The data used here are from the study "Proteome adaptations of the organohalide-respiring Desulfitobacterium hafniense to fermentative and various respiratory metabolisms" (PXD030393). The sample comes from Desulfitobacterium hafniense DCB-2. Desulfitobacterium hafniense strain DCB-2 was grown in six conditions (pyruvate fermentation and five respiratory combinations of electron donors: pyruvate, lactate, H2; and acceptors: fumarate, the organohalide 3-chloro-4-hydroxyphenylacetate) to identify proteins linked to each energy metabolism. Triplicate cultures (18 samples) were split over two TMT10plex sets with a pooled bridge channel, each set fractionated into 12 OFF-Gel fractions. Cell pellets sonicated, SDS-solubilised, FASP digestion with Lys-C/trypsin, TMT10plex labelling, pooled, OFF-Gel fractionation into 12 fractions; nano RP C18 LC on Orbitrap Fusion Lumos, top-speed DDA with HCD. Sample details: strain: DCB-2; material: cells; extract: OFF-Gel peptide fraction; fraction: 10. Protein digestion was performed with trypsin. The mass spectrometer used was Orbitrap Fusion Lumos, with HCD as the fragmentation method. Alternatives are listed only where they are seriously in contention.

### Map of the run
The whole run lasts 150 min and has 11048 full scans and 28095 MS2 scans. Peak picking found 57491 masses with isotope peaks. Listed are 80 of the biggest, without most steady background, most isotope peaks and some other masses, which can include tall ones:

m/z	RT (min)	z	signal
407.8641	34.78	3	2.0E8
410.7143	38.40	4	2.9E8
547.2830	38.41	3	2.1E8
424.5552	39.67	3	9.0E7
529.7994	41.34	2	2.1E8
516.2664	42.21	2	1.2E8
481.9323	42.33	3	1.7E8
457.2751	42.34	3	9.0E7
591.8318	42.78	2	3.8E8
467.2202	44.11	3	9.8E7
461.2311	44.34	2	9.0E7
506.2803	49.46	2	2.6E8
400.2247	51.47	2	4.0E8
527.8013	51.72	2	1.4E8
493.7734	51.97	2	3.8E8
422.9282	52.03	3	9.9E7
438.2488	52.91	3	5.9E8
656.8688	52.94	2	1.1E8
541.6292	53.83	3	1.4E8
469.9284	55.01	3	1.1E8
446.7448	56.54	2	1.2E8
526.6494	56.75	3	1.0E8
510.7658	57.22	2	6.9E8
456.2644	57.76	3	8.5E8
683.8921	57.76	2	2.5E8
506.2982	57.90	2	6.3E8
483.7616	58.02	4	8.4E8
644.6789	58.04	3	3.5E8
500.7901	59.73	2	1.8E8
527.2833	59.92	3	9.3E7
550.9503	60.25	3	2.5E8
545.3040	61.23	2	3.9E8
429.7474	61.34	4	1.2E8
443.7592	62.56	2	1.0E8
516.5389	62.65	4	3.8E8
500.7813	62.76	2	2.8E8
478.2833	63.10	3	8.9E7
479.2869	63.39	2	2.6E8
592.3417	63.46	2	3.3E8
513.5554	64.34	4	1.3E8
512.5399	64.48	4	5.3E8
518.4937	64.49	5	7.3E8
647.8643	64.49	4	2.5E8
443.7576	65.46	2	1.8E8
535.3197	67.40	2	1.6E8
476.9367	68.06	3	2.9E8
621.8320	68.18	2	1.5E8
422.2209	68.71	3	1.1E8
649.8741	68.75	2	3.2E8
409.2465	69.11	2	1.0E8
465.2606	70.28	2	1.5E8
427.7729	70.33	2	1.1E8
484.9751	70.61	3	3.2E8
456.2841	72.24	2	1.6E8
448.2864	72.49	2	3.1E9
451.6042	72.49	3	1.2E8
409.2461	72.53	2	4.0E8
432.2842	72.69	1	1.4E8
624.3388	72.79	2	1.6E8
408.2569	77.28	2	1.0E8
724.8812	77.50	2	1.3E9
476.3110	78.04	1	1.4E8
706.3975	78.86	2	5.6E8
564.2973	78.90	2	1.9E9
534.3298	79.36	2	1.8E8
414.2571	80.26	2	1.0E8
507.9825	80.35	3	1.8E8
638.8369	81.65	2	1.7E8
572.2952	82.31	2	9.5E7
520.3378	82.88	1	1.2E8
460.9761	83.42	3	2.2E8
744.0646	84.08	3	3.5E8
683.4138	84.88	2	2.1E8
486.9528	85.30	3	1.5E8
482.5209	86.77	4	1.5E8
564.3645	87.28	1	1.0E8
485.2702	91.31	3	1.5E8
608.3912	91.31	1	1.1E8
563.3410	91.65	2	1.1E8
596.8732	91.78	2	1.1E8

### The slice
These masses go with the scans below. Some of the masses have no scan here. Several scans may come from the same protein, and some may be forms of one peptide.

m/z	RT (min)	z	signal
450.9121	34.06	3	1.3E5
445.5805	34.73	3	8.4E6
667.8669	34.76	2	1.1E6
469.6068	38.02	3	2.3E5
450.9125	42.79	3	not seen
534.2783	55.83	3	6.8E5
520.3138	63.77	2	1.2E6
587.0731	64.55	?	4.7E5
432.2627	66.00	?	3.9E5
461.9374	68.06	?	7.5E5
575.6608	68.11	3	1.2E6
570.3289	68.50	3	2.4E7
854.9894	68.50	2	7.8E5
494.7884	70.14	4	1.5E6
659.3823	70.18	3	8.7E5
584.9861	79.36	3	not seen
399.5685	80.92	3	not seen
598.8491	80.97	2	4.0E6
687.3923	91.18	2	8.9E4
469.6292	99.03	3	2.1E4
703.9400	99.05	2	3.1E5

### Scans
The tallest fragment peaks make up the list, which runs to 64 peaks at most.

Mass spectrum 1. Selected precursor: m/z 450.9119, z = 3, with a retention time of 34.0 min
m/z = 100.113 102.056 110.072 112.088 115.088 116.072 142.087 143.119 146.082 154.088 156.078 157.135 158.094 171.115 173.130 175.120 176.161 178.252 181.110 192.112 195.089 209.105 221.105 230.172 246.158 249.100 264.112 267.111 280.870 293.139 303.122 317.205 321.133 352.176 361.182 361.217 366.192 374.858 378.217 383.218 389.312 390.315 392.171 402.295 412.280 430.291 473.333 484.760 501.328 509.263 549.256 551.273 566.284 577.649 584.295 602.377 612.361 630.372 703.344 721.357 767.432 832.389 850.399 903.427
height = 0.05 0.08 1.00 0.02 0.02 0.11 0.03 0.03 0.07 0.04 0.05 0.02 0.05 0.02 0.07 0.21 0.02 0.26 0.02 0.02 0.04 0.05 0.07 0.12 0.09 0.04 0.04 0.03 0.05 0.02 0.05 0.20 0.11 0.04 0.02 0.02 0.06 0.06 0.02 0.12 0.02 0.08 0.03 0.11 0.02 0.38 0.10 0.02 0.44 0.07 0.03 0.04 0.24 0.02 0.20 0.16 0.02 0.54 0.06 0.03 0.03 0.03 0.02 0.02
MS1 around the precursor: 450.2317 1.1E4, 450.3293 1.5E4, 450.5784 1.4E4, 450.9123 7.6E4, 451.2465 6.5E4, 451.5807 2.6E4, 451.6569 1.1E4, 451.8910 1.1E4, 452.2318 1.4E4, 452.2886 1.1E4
Peaks accounted for: no assignments
Interpretation: unknown

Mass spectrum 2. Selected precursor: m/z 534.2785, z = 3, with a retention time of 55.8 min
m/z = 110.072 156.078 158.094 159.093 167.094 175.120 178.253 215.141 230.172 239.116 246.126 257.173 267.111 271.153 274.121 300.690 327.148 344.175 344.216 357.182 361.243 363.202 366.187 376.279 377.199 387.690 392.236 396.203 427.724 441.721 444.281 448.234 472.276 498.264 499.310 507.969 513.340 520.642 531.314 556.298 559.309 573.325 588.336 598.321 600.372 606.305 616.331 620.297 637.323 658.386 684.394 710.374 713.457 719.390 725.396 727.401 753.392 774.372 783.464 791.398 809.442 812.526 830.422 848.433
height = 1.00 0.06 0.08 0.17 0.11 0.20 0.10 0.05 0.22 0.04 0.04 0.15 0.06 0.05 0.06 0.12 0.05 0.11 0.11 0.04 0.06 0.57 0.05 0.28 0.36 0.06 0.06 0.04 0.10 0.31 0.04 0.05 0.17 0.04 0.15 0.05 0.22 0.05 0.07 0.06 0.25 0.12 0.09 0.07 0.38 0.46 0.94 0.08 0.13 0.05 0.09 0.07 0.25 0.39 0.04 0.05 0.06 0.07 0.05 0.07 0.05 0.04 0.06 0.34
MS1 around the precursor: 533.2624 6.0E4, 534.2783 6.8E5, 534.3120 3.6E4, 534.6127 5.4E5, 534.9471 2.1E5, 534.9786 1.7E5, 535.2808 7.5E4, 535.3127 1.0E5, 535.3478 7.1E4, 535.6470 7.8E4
Peaks accounted for: H immonium at 110.072 | y1-NH3 at 158.094 | W immonium at 159.093 | y1 at 175.120 | cleaved tag at 230.172 | int. HE-CO at 239.116 | int. SW-CO at 246.126 | int. HE at 267.111 | int. SW at 274.121 | y2-NH3 at 344.175 | b1 at 344.216 | b5(2+) at 377.199 | b6(2+) at 441.721 | a2 at 444.281 | y3 at 448.234 | b2 at 472.276 | b7(2+) at 498.264 | a3 at 531.314 | b3 at 559.309 | a4 at 588.336 | b4-H2O at 598.321 | y5 at 606.305 | b4 at 616.331 | y11-H2O(2+) at 620.297 | y6 at 719.390 | a5 at 725.396 | b5 at 753.392 | y7-H2O at 830.422 | y7 at 848.433
Interpretation: (+229.16)-NQSGHEIASSWR
How sure: 0.99
Other contenders: -
Source protein: GAF modulated sigma54 specific transcriptional regulator, Fis family (Dhaf_0515, B8FUT6)

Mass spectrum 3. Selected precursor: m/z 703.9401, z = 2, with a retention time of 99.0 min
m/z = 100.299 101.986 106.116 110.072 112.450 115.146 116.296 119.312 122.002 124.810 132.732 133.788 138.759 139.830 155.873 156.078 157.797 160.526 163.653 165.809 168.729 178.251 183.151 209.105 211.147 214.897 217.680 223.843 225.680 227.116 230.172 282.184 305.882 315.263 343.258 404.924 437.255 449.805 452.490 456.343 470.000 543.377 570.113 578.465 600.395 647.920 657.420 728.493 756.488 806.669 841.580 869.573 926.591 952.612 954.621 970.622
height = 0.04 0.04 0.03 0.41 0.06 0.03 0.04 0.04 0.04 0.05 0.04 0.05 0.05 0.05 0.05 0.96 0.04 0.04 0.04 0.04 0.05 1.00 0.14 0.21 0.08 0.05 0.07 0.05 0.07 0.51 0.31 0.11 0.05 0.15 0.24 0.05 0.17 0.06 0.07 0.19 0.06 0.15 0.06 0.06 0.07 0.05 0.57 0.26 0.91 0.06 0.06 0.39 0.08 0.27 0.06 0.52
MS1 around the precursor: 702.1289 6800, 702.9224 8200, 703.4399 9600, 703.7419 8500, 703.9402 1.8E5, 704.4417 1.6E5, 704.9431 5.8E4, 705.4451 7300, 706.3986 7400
Peaks accounted for: H immonium at 110.072 | y1 at 156.078 | int. PL-CO at 183.151 | y2-H2O at 209.105 | int. PL at 211.147 | y2 at 227.116 | cleaved tag at 230.172 | int. PLA at 282.184 | a1 at 315.263 | b1 at 343.258 | y4 at 437.255 | b2 at 456.343 | b3 at 543.377 | b4 at 600.395 | b5 at 657.420 | a6 at 728.493 | b6 at 756.488 | a7 at 841.580 | b7 at 869.573 | b8-H2O at 952.612 | b8 at 970.622
Interpretation: (+229.16)-IISGGVITPLAH
How sure: 0.99
Other contenders: -
Source protein: FAD-dependent pyridine nucleotide-disulphide oxidoreductase (Dhaf_0883, B8FX60)

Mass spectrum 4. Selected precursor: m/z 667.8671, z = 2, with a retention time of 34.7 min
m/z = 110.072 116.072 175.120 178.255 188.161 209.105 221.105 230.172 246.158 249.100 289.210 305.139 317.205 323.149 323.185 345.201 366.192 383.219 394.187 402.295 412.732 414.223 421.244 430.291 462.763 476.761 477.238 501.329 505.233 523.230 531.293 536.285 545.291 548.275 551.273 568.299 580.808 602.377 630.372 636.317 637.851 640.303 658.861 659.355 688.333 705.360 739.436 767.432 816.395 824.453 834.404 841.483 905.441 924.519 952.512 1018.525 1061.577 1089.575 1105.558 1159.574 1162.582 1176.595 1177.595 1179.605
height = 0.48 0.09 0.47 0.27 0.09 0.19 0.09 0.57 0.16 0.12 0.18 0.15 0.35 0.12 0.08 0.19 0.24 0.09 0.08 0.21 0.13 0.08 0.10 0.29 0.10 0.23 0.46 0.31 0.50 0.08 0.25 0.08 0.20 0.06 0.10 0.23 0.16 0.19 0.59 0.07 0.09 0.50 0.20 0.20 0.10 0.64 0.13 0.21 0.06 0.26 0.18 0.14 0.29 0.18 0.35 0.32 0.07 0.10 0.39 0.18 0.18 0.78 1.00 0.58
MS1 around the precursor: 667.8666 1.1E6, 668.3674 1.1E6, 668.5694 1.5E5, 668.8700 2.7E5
Peaks accounted for: H immonium at 110.072 | y1 at 175.120 | int. HA at 209.105 | cleaved tag at 230.172 | y2 at 246.158 | a1 at 289.210 | b1 at 317.205 | int. HGQ at 323.149 | y3-NH3 at 366.192 | y3 at 383.219 | int. GQHA at 394.187 | a2 at 402.295 | b6(2+) at 412.732 | b2 at 430.291 | b7(2+) at 476.761 | b3 at 501.329 | b8-H2O(2+) at 536.285 | b8(2+) at 545.291 | y5-NH3 at 551.273 | y5 at 568.299 | b9(2+) at 580.808 | a4 at 602.377 | b4 at 630.372 | p-H2O(2+) at 658.861 | p-NH3(2+) at 659.355 | y6-NH3 at 688.333 | y6 at 705.360 | a5 at 739.436 | b5 at 767.432 | y7-H2O at 816.395 | b6 at 824.453 | y7 at 834.404 | y8 at 905.441 | a7 at 924.519 | b7 at 952.512 | y9 at 1018.525 | a8 at 1061.577 | b8 at 1089.575
Interpretation: (+229.16)-SLAEHGQHAR
How sure: 0.99
Other contenders: -
Source protein: 4Fe-4S ferredoxin iron-sulfur binding domain protein (Dhaf_2122, B8FS20)

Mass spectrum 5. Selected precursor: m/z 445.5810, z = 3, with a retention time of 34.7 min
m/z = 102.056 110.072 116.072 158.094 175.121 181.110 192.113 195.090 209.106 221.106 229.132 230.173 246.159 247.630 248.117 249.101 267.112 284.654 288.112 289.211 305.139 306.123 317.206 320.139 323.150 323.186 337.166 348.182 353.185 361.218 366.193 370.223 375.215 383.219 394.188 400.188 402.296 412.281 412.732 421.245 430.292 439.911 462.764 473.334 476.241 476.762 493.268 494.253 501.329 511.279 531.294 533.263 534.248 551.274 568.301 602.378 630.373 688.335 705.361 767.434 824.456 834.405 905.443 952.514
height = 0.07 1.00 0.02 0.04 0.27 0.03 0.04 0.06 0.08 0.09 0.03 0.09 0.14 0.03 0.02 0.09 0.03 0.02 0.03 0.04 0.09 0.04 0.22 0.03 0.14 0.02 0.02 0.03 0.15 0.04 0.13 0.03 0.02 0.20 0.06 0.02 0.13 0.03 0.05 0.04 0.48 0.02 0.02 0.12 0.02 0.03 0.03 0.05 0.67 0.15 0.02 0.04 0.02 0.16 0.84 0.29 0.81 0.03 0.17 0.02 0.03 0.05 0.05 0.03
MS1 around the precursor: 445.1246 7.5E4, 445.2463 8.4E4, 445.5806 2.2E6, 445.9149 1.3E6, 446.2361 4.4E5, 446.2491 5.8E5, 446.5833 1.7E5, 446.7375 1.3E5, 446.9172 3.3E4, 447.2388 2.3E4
The same neutral mass as scan 4, at another charge and at about the same time. Shared peaks include scan 4's b7(2+), y1, y2, y3, y5, y6, y7 and y8.
Peaks accounted for: E immonium at 102.056 | H immonium at 110.072 | y1-NH3 at 158.094 | y1 at 175.121 | int. HA-CO at 181.110 | y3(2+) at 192.113 | int. HG at 195.090 | int. HA at 209.106 | y2-NH3 at 229.132 | cleaved tag at 230.173 | y2 at 246.159 | y4-NH3(2+) at 247.630 | int. EH-H2O at 249.101 | int. EH at 267.112 | y5(2+) at 284.654 | a1 at 289.211 | b1 at 317.206 | int. HGQ at 323.150 | int. QHA at 337.166 | y6(2+) at 353.185 | y3-NH3 at 366.193 | b5-H2O(2+) at 375.215 | y3 at 383.219 | int. GQHA at 394.188 | a2 at 402.296 | b2-H2O at 412.281 | b6(2+) at 412.732 | b2 at 430.292 | a3 at 473.334 | b7(2+) at 476.762 | y4-H2O at 493.268 | y4-NH3 at 494.253 | b3 at 501.329 | y4 at 511.279 | y5-NH3 at 551.274 | y5 at 568.301 | a4 at 602.378 | b4 at 630.373 | y6-NH3 at 688.335 | y6 at 705.361 | b5 at 767.434 | b6 at 824.456 | y7 at 834.405 | y8 at 905.443 | b7 at 952.514
Interpretation: (+229.16)-SLAEHGQHAR
How sure: 0.99
Other contenders: -
Source protein: 4Fe-4S ferredoxin iron-sulfur binding domain protein (Dhaf_2122, B8FS20)

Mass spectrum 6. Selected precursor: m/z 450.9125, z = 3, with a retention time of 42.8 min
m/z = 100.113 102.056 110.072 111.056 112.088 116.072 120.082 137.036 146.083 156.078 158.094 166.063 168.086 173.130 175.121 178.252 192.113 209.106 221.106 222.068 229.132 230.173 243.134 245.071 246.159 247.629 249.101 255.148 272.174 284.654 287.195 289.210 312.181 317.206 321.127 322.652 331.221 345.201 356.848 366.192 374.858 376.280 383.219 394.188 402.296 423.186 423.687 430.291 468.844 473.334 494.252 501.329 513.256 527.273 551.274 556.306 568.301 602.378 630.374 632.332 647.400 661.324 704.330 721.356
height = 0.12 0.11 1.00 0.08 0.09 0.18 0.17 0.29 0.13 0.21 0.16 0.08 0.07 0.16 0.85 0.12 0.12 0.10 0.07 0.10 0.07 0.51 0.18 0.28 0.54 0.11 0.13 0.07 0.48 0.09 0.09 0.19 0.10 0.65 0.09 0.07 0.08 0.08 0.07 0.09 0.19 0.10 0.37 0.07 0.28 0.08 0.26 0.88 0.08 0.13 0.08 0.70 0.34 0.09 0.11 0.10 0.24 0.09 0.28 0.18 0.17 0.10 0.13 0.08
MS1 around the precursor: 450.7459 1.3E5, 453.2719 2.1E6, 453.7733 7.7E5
Against scan 5, the neutral mass is about 15.99 Da heavier. Shared peaks include that scan's b3, b4, y1, y2, y3, y3(2+), y5 and y5(2+). Shifted by that mass: scan 5's y6 to 721.356.
Peaks accounted for: E immonium at 102.056 | H immonium at 110.072 | R-NH3 immonium at 112.088 | y1-NH3 at 158.094 | y1 at 175.121 | y3(2+) at 192.113 | int. HA at 209.106 | y2-NH3 at 229.132 | cleaved tag at 230.173 | y2 at 246.159 | y4-NH3(2+) at 247.629 | y5(2+) at 284.654 | a1 at 289.210 | b1 at 317.206 | y3-NH3 at 366.192 | y3 at 383.219 | int. GQHA at 394.188 | a2 at 402.296 | b2 at 430.291 | a3 at 473.334 | y4-NH3 at 494.252 | b3 at 501.329 | y5-NH3 at 551.274 | y5 at 568.301 | a4 at 602.378 | b4 at 630.374 | y6-NH3 at 704.330 | y6 at 721.356
Interpretation: (+229.16)-SLAEH(+15.99)GQHAR
How sure: 0.90
Other contenders: -
Source protein: 4Fe-4S ferredoxin iron-sulfur binding domain protein (Dhaf_2122, B8FS20)

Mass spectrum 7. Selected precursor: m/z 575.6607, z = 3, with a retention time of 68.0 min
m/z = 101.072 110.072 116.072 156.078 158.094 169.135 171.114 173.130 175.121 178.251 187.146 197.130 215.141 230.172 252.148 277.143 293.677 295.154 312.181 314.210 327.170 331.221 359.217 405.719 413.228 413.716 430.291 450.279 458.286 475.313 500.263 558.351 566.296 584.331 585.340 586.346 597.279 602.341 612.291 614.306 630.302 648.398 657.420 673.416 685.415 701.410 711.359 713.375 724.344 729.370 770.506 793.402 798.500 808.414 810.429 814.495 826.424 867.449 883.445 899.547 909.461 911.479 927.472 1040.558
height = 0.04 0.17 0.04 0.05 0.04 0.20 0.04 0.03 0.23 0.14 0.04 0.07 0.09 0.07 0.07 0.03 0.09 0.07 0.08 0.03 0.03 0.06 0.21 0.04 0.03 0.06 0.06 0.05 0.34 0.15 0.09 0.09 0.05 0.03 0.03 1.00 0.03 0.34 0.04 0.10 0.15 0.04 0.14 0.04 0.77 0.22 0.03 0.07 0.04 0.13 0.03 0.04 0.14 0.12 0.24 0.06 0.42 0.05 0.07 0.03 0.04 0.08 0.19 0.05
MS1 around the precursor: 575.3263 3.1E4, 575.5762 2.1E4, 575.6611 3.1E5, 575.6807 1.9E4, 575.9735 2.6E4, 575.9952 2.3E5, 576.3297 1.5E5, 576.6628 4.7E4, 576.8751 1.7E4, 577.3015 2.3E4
Peaks accounted for: Q immonium at 101.072 | H immonium at 110.072 | y1-NH3 at 158.094 | y1 at 175.121 | int. IT-CO at 187.146 | int. IT-H2O at 197.130 | int. IT at 215.141 | cleaved tag at 230.172 | y2-NH3 at 295.154 | y2 at 312.181 | int. VIT at 314.210 | int. P(+15.99)VN at 327.170 | a1 at 331.221 | b1 at 359.217 | y3 at 413.228 | y7(2+) at 413.716 | a2 at 430.291 | b2 at 458.286 | y4 at 500.263 | a3 at 558.351 | b3 at 586.346 | y5-NH3 at 597.279 | y5 at 614.306 | a4 at 657.420 | b4 at 685.415 | y6 at 713.375 | a5 at 770.506 | b5 at 798.500 | y7-H2O at 808.414 | y7 at 826.424 | b6 at 899.547 | y8-H2O at 909.461 | y8 at 927.472 | y9 at 1040.558
Interpretation: (+229.16)-EVQVITP(+15.99)VNSTHR
How sure: 0.70
Other contenders: -
Source protein: 4Fe-4S ferredoxin iron-sulfur binding domain protein (Dhaf_2122, B8FS20), if the peptide is right

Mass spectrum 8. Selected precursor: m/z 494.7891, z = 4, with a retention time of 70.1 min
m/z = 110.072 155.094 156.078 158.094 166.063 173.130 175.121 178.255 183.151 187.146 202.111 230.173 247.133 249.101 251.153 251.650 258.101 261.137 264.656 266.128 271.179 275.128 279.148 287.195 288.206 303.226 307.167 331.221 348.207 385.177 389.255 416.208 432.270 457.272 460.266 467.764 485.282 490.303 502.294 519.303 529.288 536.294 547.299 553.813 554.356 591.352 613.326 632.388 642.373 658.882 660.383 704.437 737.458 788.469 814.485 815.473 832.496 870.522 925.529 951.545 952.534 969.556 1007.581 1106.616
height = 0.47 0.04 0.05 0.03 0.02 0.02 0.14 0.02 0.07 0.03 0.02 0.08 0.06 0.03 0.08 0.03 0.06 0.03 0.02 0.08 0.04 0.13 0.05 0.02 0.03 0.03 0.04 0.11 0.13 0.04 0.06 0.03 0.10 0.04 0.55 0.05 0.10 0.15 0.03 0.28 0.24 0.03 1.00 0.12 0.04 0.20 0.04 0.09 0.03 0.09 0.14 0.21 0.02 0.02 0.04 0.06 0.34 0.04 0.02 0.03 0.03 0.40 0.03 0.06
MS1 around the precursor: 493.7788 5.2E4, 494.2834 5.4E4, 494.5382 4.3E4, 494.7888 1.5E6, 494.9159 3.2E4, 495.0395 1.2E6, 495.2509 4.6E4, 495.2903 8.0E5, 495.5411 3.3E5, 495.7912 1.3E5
Peaks accounted for: H immonium at 110.072 | y1-NH3 at 158.094 | y1 at 175.121 | cleaved tag at 230.173 | int. HH-CO at 247.133 | int. LH at 251.153 | int. HQ at 266.128 | y2-NH3 at 271.179 | int. HH at 275.128 | y2 at 288.206 | a1 at 303.226 | b1 at 331.221 | int. PLH at 348.207 | y3 at 389.255 | a2 at 432.270 | b2 at 460.266 | y8(2+) at 485.282 | y4 at 490.303 | a3 at 519.303 | b3-H2O at 529.288 | b3 at 547.299 | y9(2+) at 553.813 | y5 at 591.352 | int. PLHHQ at 613.326 | a4 at 632.388 | b4-H2O at 642.373 | y11(2+) at 658.882 | b4 at 660.383 | y6 at 704.437 | y7-H2O at 814.485 | y7-NH3 at 815.473 | y7 at 832.496 | b6 at 870.522 | y8-H2O at 951.545 | y8-NH3 at 952.534 | y8 at 969.556 | b7 at 1007.581 | y9 at 1106.616
Interpretation: (+229.16)-TESIPLHHQLTTTLR
How sure: 0.99
Other contenders: -
Source protein: Transcriptional regulator, GntR family (Dhaf_2626, B8FVE3)

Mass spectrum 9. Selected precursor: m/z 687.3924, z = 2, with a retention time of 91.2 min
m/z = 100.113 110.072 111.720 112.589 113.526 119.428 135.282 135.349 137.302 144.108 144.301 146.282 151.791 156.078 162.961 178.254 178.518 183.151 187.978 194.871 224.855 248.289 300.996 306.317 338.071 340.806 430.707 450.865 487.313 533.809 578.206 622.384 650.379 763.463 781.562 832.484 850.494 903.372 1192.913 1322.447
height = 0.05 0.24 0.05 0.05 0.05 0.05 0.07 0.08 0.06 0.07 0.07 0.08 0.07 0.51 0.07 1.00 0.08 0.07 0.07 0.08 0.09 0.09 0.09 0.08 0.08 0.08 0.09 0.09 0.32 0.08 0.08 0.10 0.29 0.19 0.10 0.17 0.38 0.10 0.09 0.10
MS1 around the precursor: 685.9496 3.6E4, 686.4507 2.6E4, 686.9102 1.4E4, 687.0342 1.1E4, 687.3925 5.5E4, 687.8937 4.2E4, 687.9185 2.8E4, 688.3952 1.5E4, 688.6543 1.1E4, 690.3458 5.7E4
Peaks accounted for: H immonium at 110.072 | y1 at 156.078 | b3 at 487.313 | a4 at 622.384 | b4 at 650.379 | b5 at 763.463 | b6-H2O at 832.484 | b6 at 850.494
Interpretation: (+229.16)-SGLYLSPLSAH
How sure: 0.99
Other contenders: -
Source protein: Uncharacterized protein (Dhaf_3373, B8G2P1)

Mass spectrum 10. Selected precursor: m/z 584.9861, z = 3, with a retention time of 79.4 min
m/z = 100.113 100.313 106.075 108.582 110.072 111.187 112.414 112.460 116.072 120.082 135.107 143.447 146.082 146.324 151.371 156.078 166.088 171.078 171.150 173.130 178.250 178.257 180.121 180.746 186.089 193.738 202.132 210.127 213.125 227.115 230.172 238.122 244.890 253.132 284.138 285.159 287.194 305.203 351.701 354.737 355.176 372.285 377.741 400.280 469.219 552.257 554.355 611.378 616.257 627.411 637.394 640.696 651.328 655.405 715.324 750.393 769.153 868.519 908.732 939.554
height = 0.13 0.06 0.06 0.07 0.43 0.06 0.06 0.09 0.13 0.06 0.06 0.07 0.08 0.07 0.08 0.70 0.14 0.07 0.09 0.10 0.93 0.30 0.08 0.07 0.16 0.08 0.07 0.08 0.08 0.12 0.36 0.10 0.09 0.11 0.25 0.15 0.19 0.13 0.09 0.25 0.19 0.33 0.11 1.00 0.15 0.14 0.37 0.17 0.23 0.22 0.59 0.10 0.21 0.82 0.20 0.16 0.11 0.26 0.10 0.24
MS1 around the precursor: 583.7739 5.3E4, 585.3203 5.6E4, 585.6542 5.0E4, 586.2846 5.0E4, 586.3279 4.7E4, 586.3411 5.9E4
Peaks accounted for: H immonium at 110.072 | y1 at 156.078 | int. NA at 186.089 | y2 at 227.115 | cleaved tag at 230.172 | y3 at 284.138 | int. VGGA at 285.159 | b1 at 287.194 | y4 at 355.176 | a2 at 372.285 | b2 at 400.280 | y5 at 469.219 | y6-CH4SO at 552.257 | b4 at 554.355 | y6 at 616.257 | a5 at 627.411 | b5-H2O at 637.394 | y7-CH4SO at 651.328 | b5 at 655.405 | y7 at 715.324 | y8-CH4SO at 750.393 | b8 at 868.519 | b9 at 939.554
Interpretation: (+229.16)-GIPGTVGGAVVM(+15.99)NAGAH
How sure: 0.99
Other contenders: -
Source protein: UDP-N-acetylenolpyruvoylglucosamine reductase (murB, B8FT55)

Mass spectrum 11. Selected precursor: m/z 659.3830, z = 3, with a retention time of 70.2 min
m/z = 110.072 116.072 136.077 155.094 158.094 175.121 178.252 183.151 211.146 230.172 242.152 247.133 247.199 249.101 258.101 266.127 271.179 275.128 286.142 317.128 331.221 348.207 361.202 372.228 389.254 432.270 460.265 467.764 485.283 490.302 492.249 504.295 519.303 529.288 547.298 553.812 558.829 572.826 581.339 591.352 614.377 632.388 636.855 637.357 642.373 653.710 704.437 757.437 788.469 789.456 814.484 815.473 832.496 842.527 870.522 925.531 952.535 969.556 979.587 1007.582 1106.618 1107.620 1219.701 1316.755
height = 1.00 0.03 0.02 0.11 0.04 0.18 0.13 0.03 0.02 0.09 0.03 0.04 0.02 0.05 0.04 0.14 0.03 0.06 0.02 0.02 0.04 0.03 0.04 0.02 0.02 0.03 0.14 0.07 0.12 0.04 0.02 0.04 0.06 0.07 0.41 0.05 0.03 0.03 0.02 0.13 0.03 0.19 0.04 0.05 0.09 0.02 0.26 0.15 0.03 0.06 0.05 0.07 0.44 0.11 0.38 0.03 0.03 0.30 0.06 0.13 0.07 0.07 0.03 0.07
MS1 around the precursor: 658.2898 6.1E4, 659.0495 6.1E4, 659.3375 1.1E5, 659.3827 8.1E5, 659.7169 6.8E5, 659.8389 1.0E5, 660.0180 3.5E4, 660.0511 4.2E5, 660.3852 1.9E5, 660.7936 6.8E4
The same neutral mass as scan 8, in a different charge state and at about the same time. Recurring here: that scan's y4, y5, y6, y7, y8, y8(2+), y9 and y9(2+).
Peaks accounted for: H immonium at 110.072 | y1-NH3 at 158.094 | y1 at 175.121 | int. IP-CO at 183.151 | int. IP at 211.146 | cleaved tag at 230.172 | int. QL at 242.152 | int. HH-CO at 247.133 | int. HQ at 266.127 | y2-NH3 at 271.179 | int. HH at 275.128 | b1 at 331.221 | int. PLH at 348.207 | y3-NH3 at 372.228 | y3 at 389.254 | a2 at 432.270 | b2 at 460.265 | y8(2+) at 485.283 | y4 at 490.302 | b7(2+) at 504.295 | a3 at 519.303 | b3-H2O at 529.288 | b3 at 547.298 | y9(2+) at 553.812 | b8(2+) at 572.826 | y5 at 591.352 | b9(2+) at 636.855 | b9(2+) 13C at 637.357 | b4-H2O at 642.373 | p-NH3(3+) at 653.710 | y6 at 704.437 | b5 at 757.437 | y7-H2O at 814.484 | y7-NH3 at 815.473 | y7 at 832.496 | a6 at 842.527 | b6 at 870.522 | y8-NH3 at 952.535 | y8 at 969.556 | a7 at 979.587 | b7 at 1007.582 | y9 at 1106.618 | y9 13C at 1107.620 | y10 at 1219.701 | y11 at 1316.755
Interpretation: (+229.16)-TESIPLHHQLTTTLR
How sure: 0.99
Other contenders: -
Source protein: Transcriptional regulator, GntR family (Dhaf_2626, B8FVE3)

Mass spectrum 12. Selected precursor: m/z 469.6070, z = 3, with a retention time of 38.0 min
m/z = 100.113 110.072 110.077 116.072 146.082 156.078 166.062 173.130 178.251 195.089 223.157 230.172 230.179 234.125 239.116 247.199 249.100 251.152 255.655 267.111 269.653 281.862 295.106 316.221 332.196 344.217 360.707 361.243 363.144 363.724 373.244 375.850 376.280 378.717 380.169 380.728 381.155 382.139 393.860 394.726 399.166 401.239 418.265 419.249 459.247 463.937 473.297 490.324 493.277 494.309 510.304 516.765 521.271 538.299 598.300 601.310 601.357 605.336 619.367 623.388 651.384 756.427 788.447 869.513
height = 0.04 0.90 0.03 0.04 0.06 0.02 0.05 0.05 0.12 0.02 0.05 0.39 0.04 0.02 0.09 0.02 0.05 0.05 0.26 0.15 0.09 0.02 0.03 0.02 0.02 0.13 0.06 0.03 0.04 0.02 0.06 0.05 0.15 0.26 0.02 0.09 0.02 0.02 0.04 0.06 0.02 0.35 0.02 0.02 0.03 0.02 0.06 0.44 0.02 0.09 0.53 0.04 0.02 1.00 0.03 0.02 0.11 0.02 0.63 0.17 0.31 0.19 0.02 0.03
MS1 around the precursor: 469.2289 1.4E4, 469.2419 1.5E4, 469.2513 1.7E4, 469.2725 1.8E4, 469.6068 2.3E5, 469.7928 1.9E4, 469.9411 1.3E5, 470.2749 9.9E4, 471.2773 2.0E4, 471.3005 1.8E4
Peaks accounted for: H immonium at 110.072 | int. GH at 195.089 | int. HI-CO at 223.157 | cleaved tag at 230.172 | int. HE-CO at 239.116 | int. HE-H2O at 249.100 | int. HI at 251.152 | int. HE at 267.111 | b3(2+) at 269.653 | a1 at 316.221 | b1 at 344.217 | int. HEN-H2O at 363.144 | a2 at 373.244 | y1 at 376.280 | y4(2+) at 378.717 | int. HEN at 381.155 | b5(2+) at 394.726 | b2 at 401.239 | b6(2+) at 459.247 | y2-NH3 at 473.297 | y2 at 490.324 | a3 at 510.304 | b3-NH3 at 521.271 | b3 at 538.299 | y3-H2O at 601.357 | y3 at 619.367 | a4 at 623.388 | b4 at 651.384 | y4 at 756.427 | b5 at 788.447 | y5 at 869.513
Interpretation: (+229.16)-NGHIHENK(+229.16)
How sure: 0.99
Other contenders: -
Source protein: Abortive phage infection protein C-terminal domain-containing protein (Dhaf_2826, B8FXD1)

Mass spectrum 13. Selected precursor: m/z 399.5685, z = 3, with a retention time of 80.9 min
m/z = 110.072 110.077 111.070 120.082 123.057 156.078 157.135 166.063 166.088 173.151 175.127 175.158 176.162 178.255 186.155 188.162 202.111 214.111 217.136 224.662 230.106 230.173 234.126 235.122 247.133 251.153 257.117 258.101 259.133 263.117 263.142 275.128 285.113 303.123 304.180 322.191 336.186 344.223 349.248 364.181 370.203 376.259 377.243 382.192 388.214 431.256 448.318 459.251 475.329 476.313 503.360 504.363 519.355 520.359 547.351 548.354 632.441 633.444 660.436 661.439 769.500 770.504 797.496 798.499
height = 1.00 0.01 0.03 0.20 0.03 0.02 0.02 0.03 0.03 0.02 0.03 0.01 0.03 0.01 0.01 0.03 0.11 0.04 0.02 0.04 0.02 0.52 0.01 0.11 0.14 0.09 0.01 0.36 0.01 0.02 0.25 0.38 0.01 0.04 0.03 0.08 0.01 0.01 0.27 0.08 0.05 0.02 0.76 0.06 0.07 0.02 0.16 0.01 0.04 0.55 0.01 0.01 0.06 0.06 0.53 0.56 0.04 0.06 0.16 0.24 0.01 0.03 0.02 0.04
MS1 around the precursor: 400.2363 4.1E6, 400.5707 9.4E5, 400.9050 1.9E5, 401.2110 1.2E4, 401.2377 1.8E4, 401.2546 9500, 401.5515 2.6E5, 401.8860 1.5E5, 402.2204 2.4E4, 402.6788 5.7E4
Peaks accounted for: H immonium at 110.072 | F immonium at 120.082 | y1 at 166.088 | cleaved tag at 230.173 | int. HP at 235.122 | int. HH-CO at 247.133 | int. IH at 251.153 | y2 at 263.142 | int. HH at 275.128 | int. AIH at 322.191 | a1 at 349.248 | b1 at 377.243 | y3-H2O at 382.192 | int. IHH at 388.214 | a2 at 448.318 | int. AIHH at 459.251 | b2 at 476.313 | a3 at 519.355 | b3 at 547.351 | a4 at 632.441 | b4 at 660.436 | a5 at 769.500 | b5 at 797.496
Interpretation: (+229.16)-FVAIHHPF
How sure: 0.99
Other contenders: -
Source protein: Aspartate--tRNA(Asp/Asn) ligase (aspS, B8FQR6)

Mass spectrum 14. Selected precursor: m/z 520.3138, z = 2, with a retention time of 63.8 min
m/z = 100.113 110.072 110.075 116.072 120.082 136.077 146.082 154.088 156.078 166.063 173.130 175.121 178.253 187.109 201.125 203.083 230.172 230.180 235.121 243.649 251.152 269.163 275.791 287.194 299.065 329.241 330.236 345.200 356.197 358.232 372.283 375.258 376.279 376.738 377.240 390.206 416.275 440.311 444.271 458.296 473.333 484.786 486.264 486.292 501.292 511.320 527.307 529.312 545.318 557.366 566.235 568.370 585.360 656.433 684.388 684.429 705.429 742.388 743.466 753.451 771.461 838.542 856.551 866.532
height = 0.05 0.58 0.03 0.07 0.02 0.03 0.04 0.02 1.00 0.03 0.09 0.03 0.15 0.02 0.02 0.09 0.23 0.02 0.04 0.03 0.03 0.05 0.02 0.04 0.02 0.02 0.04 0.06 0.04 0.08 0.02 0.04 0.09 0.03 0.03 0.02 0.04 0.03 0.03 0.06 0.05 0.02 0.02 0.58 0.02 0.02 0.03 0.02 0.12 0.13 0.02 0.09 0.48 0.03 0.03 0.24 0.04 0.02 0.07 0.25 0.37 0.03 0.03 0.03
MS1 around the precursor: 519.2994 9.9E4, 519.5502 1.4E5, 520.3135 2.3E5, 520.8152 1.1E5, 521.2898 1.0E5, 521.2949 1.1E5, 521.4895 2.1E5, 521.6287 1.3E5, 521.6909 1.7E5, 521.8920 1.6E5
Peaks accounted for: H immonium at 110.072 | y1 at 156.078 | int. SI-CO at 173.130 | int. VS at 187.109 | int. SI at 201.125 | cleaved tag at 230.172 | y2-H2O at 251.152 | y2 at 269.163 | b1 at 287.194 | a2 at 330.236 | y3 at 356.197 | b2 at 358.232 | a3 at 458.296 | b3 at 486.292 | a4 at 557.366 | b4 at 585.360 | a5 at 656.433 | b5 at 684.429 | a6 at 743.466 | b6-H2O at 753.451 | b6 at 771.461 | b7-H2O at 866.532
Interpretation: (+229.16)-GAQVVSIH
How sure: 0.99
Other contenders: -
Source protein: Cell division protein SepF (sepF, Q24TG6)

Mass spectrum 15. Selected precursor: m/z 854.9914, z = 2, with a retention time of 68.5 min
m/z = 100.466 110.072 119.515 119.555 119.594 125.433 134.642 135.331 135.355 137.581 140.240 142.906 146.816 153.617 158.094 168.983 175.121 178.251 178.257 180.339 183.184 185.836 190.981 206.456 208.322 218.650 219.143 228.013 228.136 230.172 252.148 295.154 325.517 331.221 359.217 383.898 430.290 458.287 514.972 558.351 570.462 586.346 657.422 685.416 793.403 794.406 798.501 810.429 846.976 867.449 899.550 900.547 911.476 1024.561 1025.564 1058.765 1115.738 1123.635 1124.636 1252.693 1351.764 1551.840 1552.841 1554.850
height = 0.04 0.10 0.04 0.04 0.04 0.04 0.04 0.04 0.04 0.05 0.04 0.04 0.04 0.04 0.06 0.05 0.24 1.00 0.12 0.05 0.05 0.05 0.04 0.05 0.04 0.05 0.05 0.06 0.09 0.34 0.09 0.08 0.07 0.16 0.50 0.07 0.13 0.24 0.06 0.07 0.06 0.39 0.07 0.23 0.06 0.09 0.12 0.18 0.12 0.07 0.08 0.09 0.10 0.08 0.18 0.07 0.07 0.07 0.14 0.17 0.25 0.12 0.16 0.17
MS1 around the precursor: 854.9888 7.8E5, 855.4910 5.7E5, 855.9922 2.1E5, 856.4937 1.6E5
Peaks accounted for: H immonium at 110.072 | y1-NH3 at 158.094 | y1 at 175.121 | cleaved tag at 230.172 | y2-NH3 at 295.154 | a1 at 331.221 | b1 at 359.217 | a2 at 430.290 | b2 at 458.287 | a3 at 558.351 | b3 at 586.346 | a4 at 657.422 | b4 at 685.416 | y7-NH3 at 793.403 | b5 at 798.501 | y7 at 810.429 | b6 at 899.550 | y8 at 911.476 | y9 at 1024.561 | y10 at 1123.635
Interpretation: (+229.16)-EVQVITPVNSTHR
How sure: 0.99
Other contenders: -
Source protein: 4Fe-4S ferredoxin iron-sulfur binding domain protein (Dhaf_2122, B8FS20)

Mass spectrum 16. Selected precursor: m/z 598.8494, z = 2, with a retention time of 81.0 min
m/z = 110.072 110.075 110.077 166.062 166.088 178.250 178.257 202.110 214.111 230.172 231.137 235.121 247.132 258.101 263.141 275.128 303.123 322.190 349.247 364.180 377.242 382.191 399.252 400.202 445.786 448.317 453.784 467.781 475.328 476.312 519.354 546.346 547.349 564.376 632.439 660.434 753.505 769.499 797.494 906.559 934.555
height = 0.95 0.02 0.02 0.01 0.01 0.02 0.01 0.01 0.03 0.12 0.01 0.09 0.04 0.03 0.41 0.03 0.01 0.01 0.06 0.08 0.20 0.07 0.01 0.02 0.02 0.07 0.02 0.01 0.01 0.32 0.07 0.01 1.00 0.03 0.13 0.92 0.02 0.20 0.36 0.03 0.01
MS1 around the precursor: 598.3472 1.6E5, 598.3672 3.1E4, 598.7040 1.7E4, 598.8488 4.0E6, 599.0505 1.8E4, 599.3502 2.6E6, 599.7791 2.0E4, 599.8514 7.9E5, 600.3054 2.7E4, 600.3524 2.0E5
Same neutral mass as scan 13, in a different charge state and at about the same time. Recurring here: that scan's b1, b2, b3, b4, b5, y1 and y2.
Peaks accounted for: H immonium at 110.072 | y1 at 166.088 | cleaved tag at 230.172 | int. HP at 235.121 | int. HH-CO at 247.132 | y2 at 263.141 | int. HH at 275.128 | int. AIH at 322.190 | a1 at 349.247 | b1 at 377.242 | y3-H2O at 382.191 | b5(2+) at 399.252 | y3 at 400.202 | a2 at 448.317 | b6(2+) at 467.781 | b2 at 476.312 | a3 at 519.354 | b3 at 547.349 | a4 at 632.439 | b4 at 660.434 | a5 at 769.499 | b5 at 797.494 | a6 at 906.559 | b6 at 934.555
Interpretation: (+229.16)-FVAIHHPF
How sure: 0.99
Other contenders: -
Source protein: Aspartate--tRNA(Asp/Asn) ligase (aspS, B8FQR6)

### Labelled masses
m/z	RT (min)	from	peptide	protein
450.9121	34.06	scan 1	no label	-
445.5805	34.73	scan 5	(+229.16)-SLAEHGQHAR	4Fe-4S ferredoxin iron-sulfur binding domain protein (B8FS20)
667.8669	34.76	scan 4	(+229.16)-SLAEHGQHAR	4Fe-4S ferredoxin iron-sulfur binding domain protein (B8FS20)
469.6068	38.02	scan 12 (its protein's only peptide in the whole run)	(+229.16)-NGHIHENK(+229.16)	Abortive phage infection protein C-terminal domain-containing protein (B8FXD1) (rests on one peptide)
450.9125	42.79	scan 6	(+229.16)-SLAEH(+15.99)GQHAR	4Fe-4S ferredoxin iron-sulfur binding domain protein (B8FS20)
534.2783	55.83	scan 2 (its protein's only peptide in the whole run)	(+229.16)-NQSGHEIASSWR	GAF modulated sigma54 specific transcriptional regulator, Fis family (B8FUT6) (rests on one peptide)
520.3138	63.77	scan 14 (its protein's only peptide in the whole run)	(+229.16)-GAQVVSIH	sepF (rests on one peptide)
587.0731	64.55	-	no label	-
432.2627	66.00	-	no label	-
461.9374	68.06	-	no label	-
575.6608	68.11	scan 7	(+229.16)-EVQVITP(+15.99)VNSTHR (uncertain)	4Fe-4S ferredoxin iron-sulfur binding domain protein (B8FS20), if the peptide is right
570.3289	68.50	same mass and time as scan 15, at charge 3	(+229.16)-EVQVITPVNSTHR	4Fe-4S ferredoxin iron-sulfur binding domain protein (B8FS20)
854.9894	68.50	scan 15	(+229.16)-EVQVITPVNSTHR	4Fe-4S ferredoxin iron-sulfur binding domain protein (B8FS20)
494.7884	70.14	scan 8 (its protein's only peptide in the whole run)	(+229.16)-TESIPLHHQLTTTLR	Transcriptional regulator, GntR family (B8FVE3) (rests on one peptide)
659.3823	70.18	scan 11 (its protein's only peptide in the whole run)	(+229.16)-TESIPLHHQLTTTLR	Transcriptional regulator, GntR family (B8FVE3) (rests on one peptide)
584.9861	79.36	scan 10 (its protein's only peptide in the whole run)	(+229.16)-GIPGTVGGAVVM(+15.99)NAGAH	murB (rests on one peptide)
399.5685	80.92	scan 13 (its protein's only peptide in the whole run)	(+229.16)-FVAIHHPF	aspS (rests on one peptide)
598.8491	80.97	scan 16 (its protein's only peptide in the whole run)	(+229.16)-FVAIHHPF	aspS (rests on one peptide)
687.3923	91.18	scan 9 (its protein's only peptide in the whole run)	(+229.16)-SGLYLSPLSAH	Uncharacterized protein (B8G2P1) (rests on one peptide)
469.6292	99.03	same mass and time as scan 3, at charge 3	(+229.16)-IISGGVITPLAH	FAD-dependent pyridine nucleotide-disulphide oxidoreductase (B8FX60)
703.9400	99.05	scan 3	(+229.16)-IISGGVITPLAH	FAD-dependent pyridine nucleotide-disulphide oxidoreductase (B8FX60)

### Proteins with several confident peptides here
- Scans 4, 5, 6 and 15: 2 peptides of 4Fe-4S ferredoxin iron-sulfur binding domain protein (Dhaf_2122, B8FS20). These scans cover residues 216-225 and 349-361 of its 421 residues. Scan 7 may belong here too.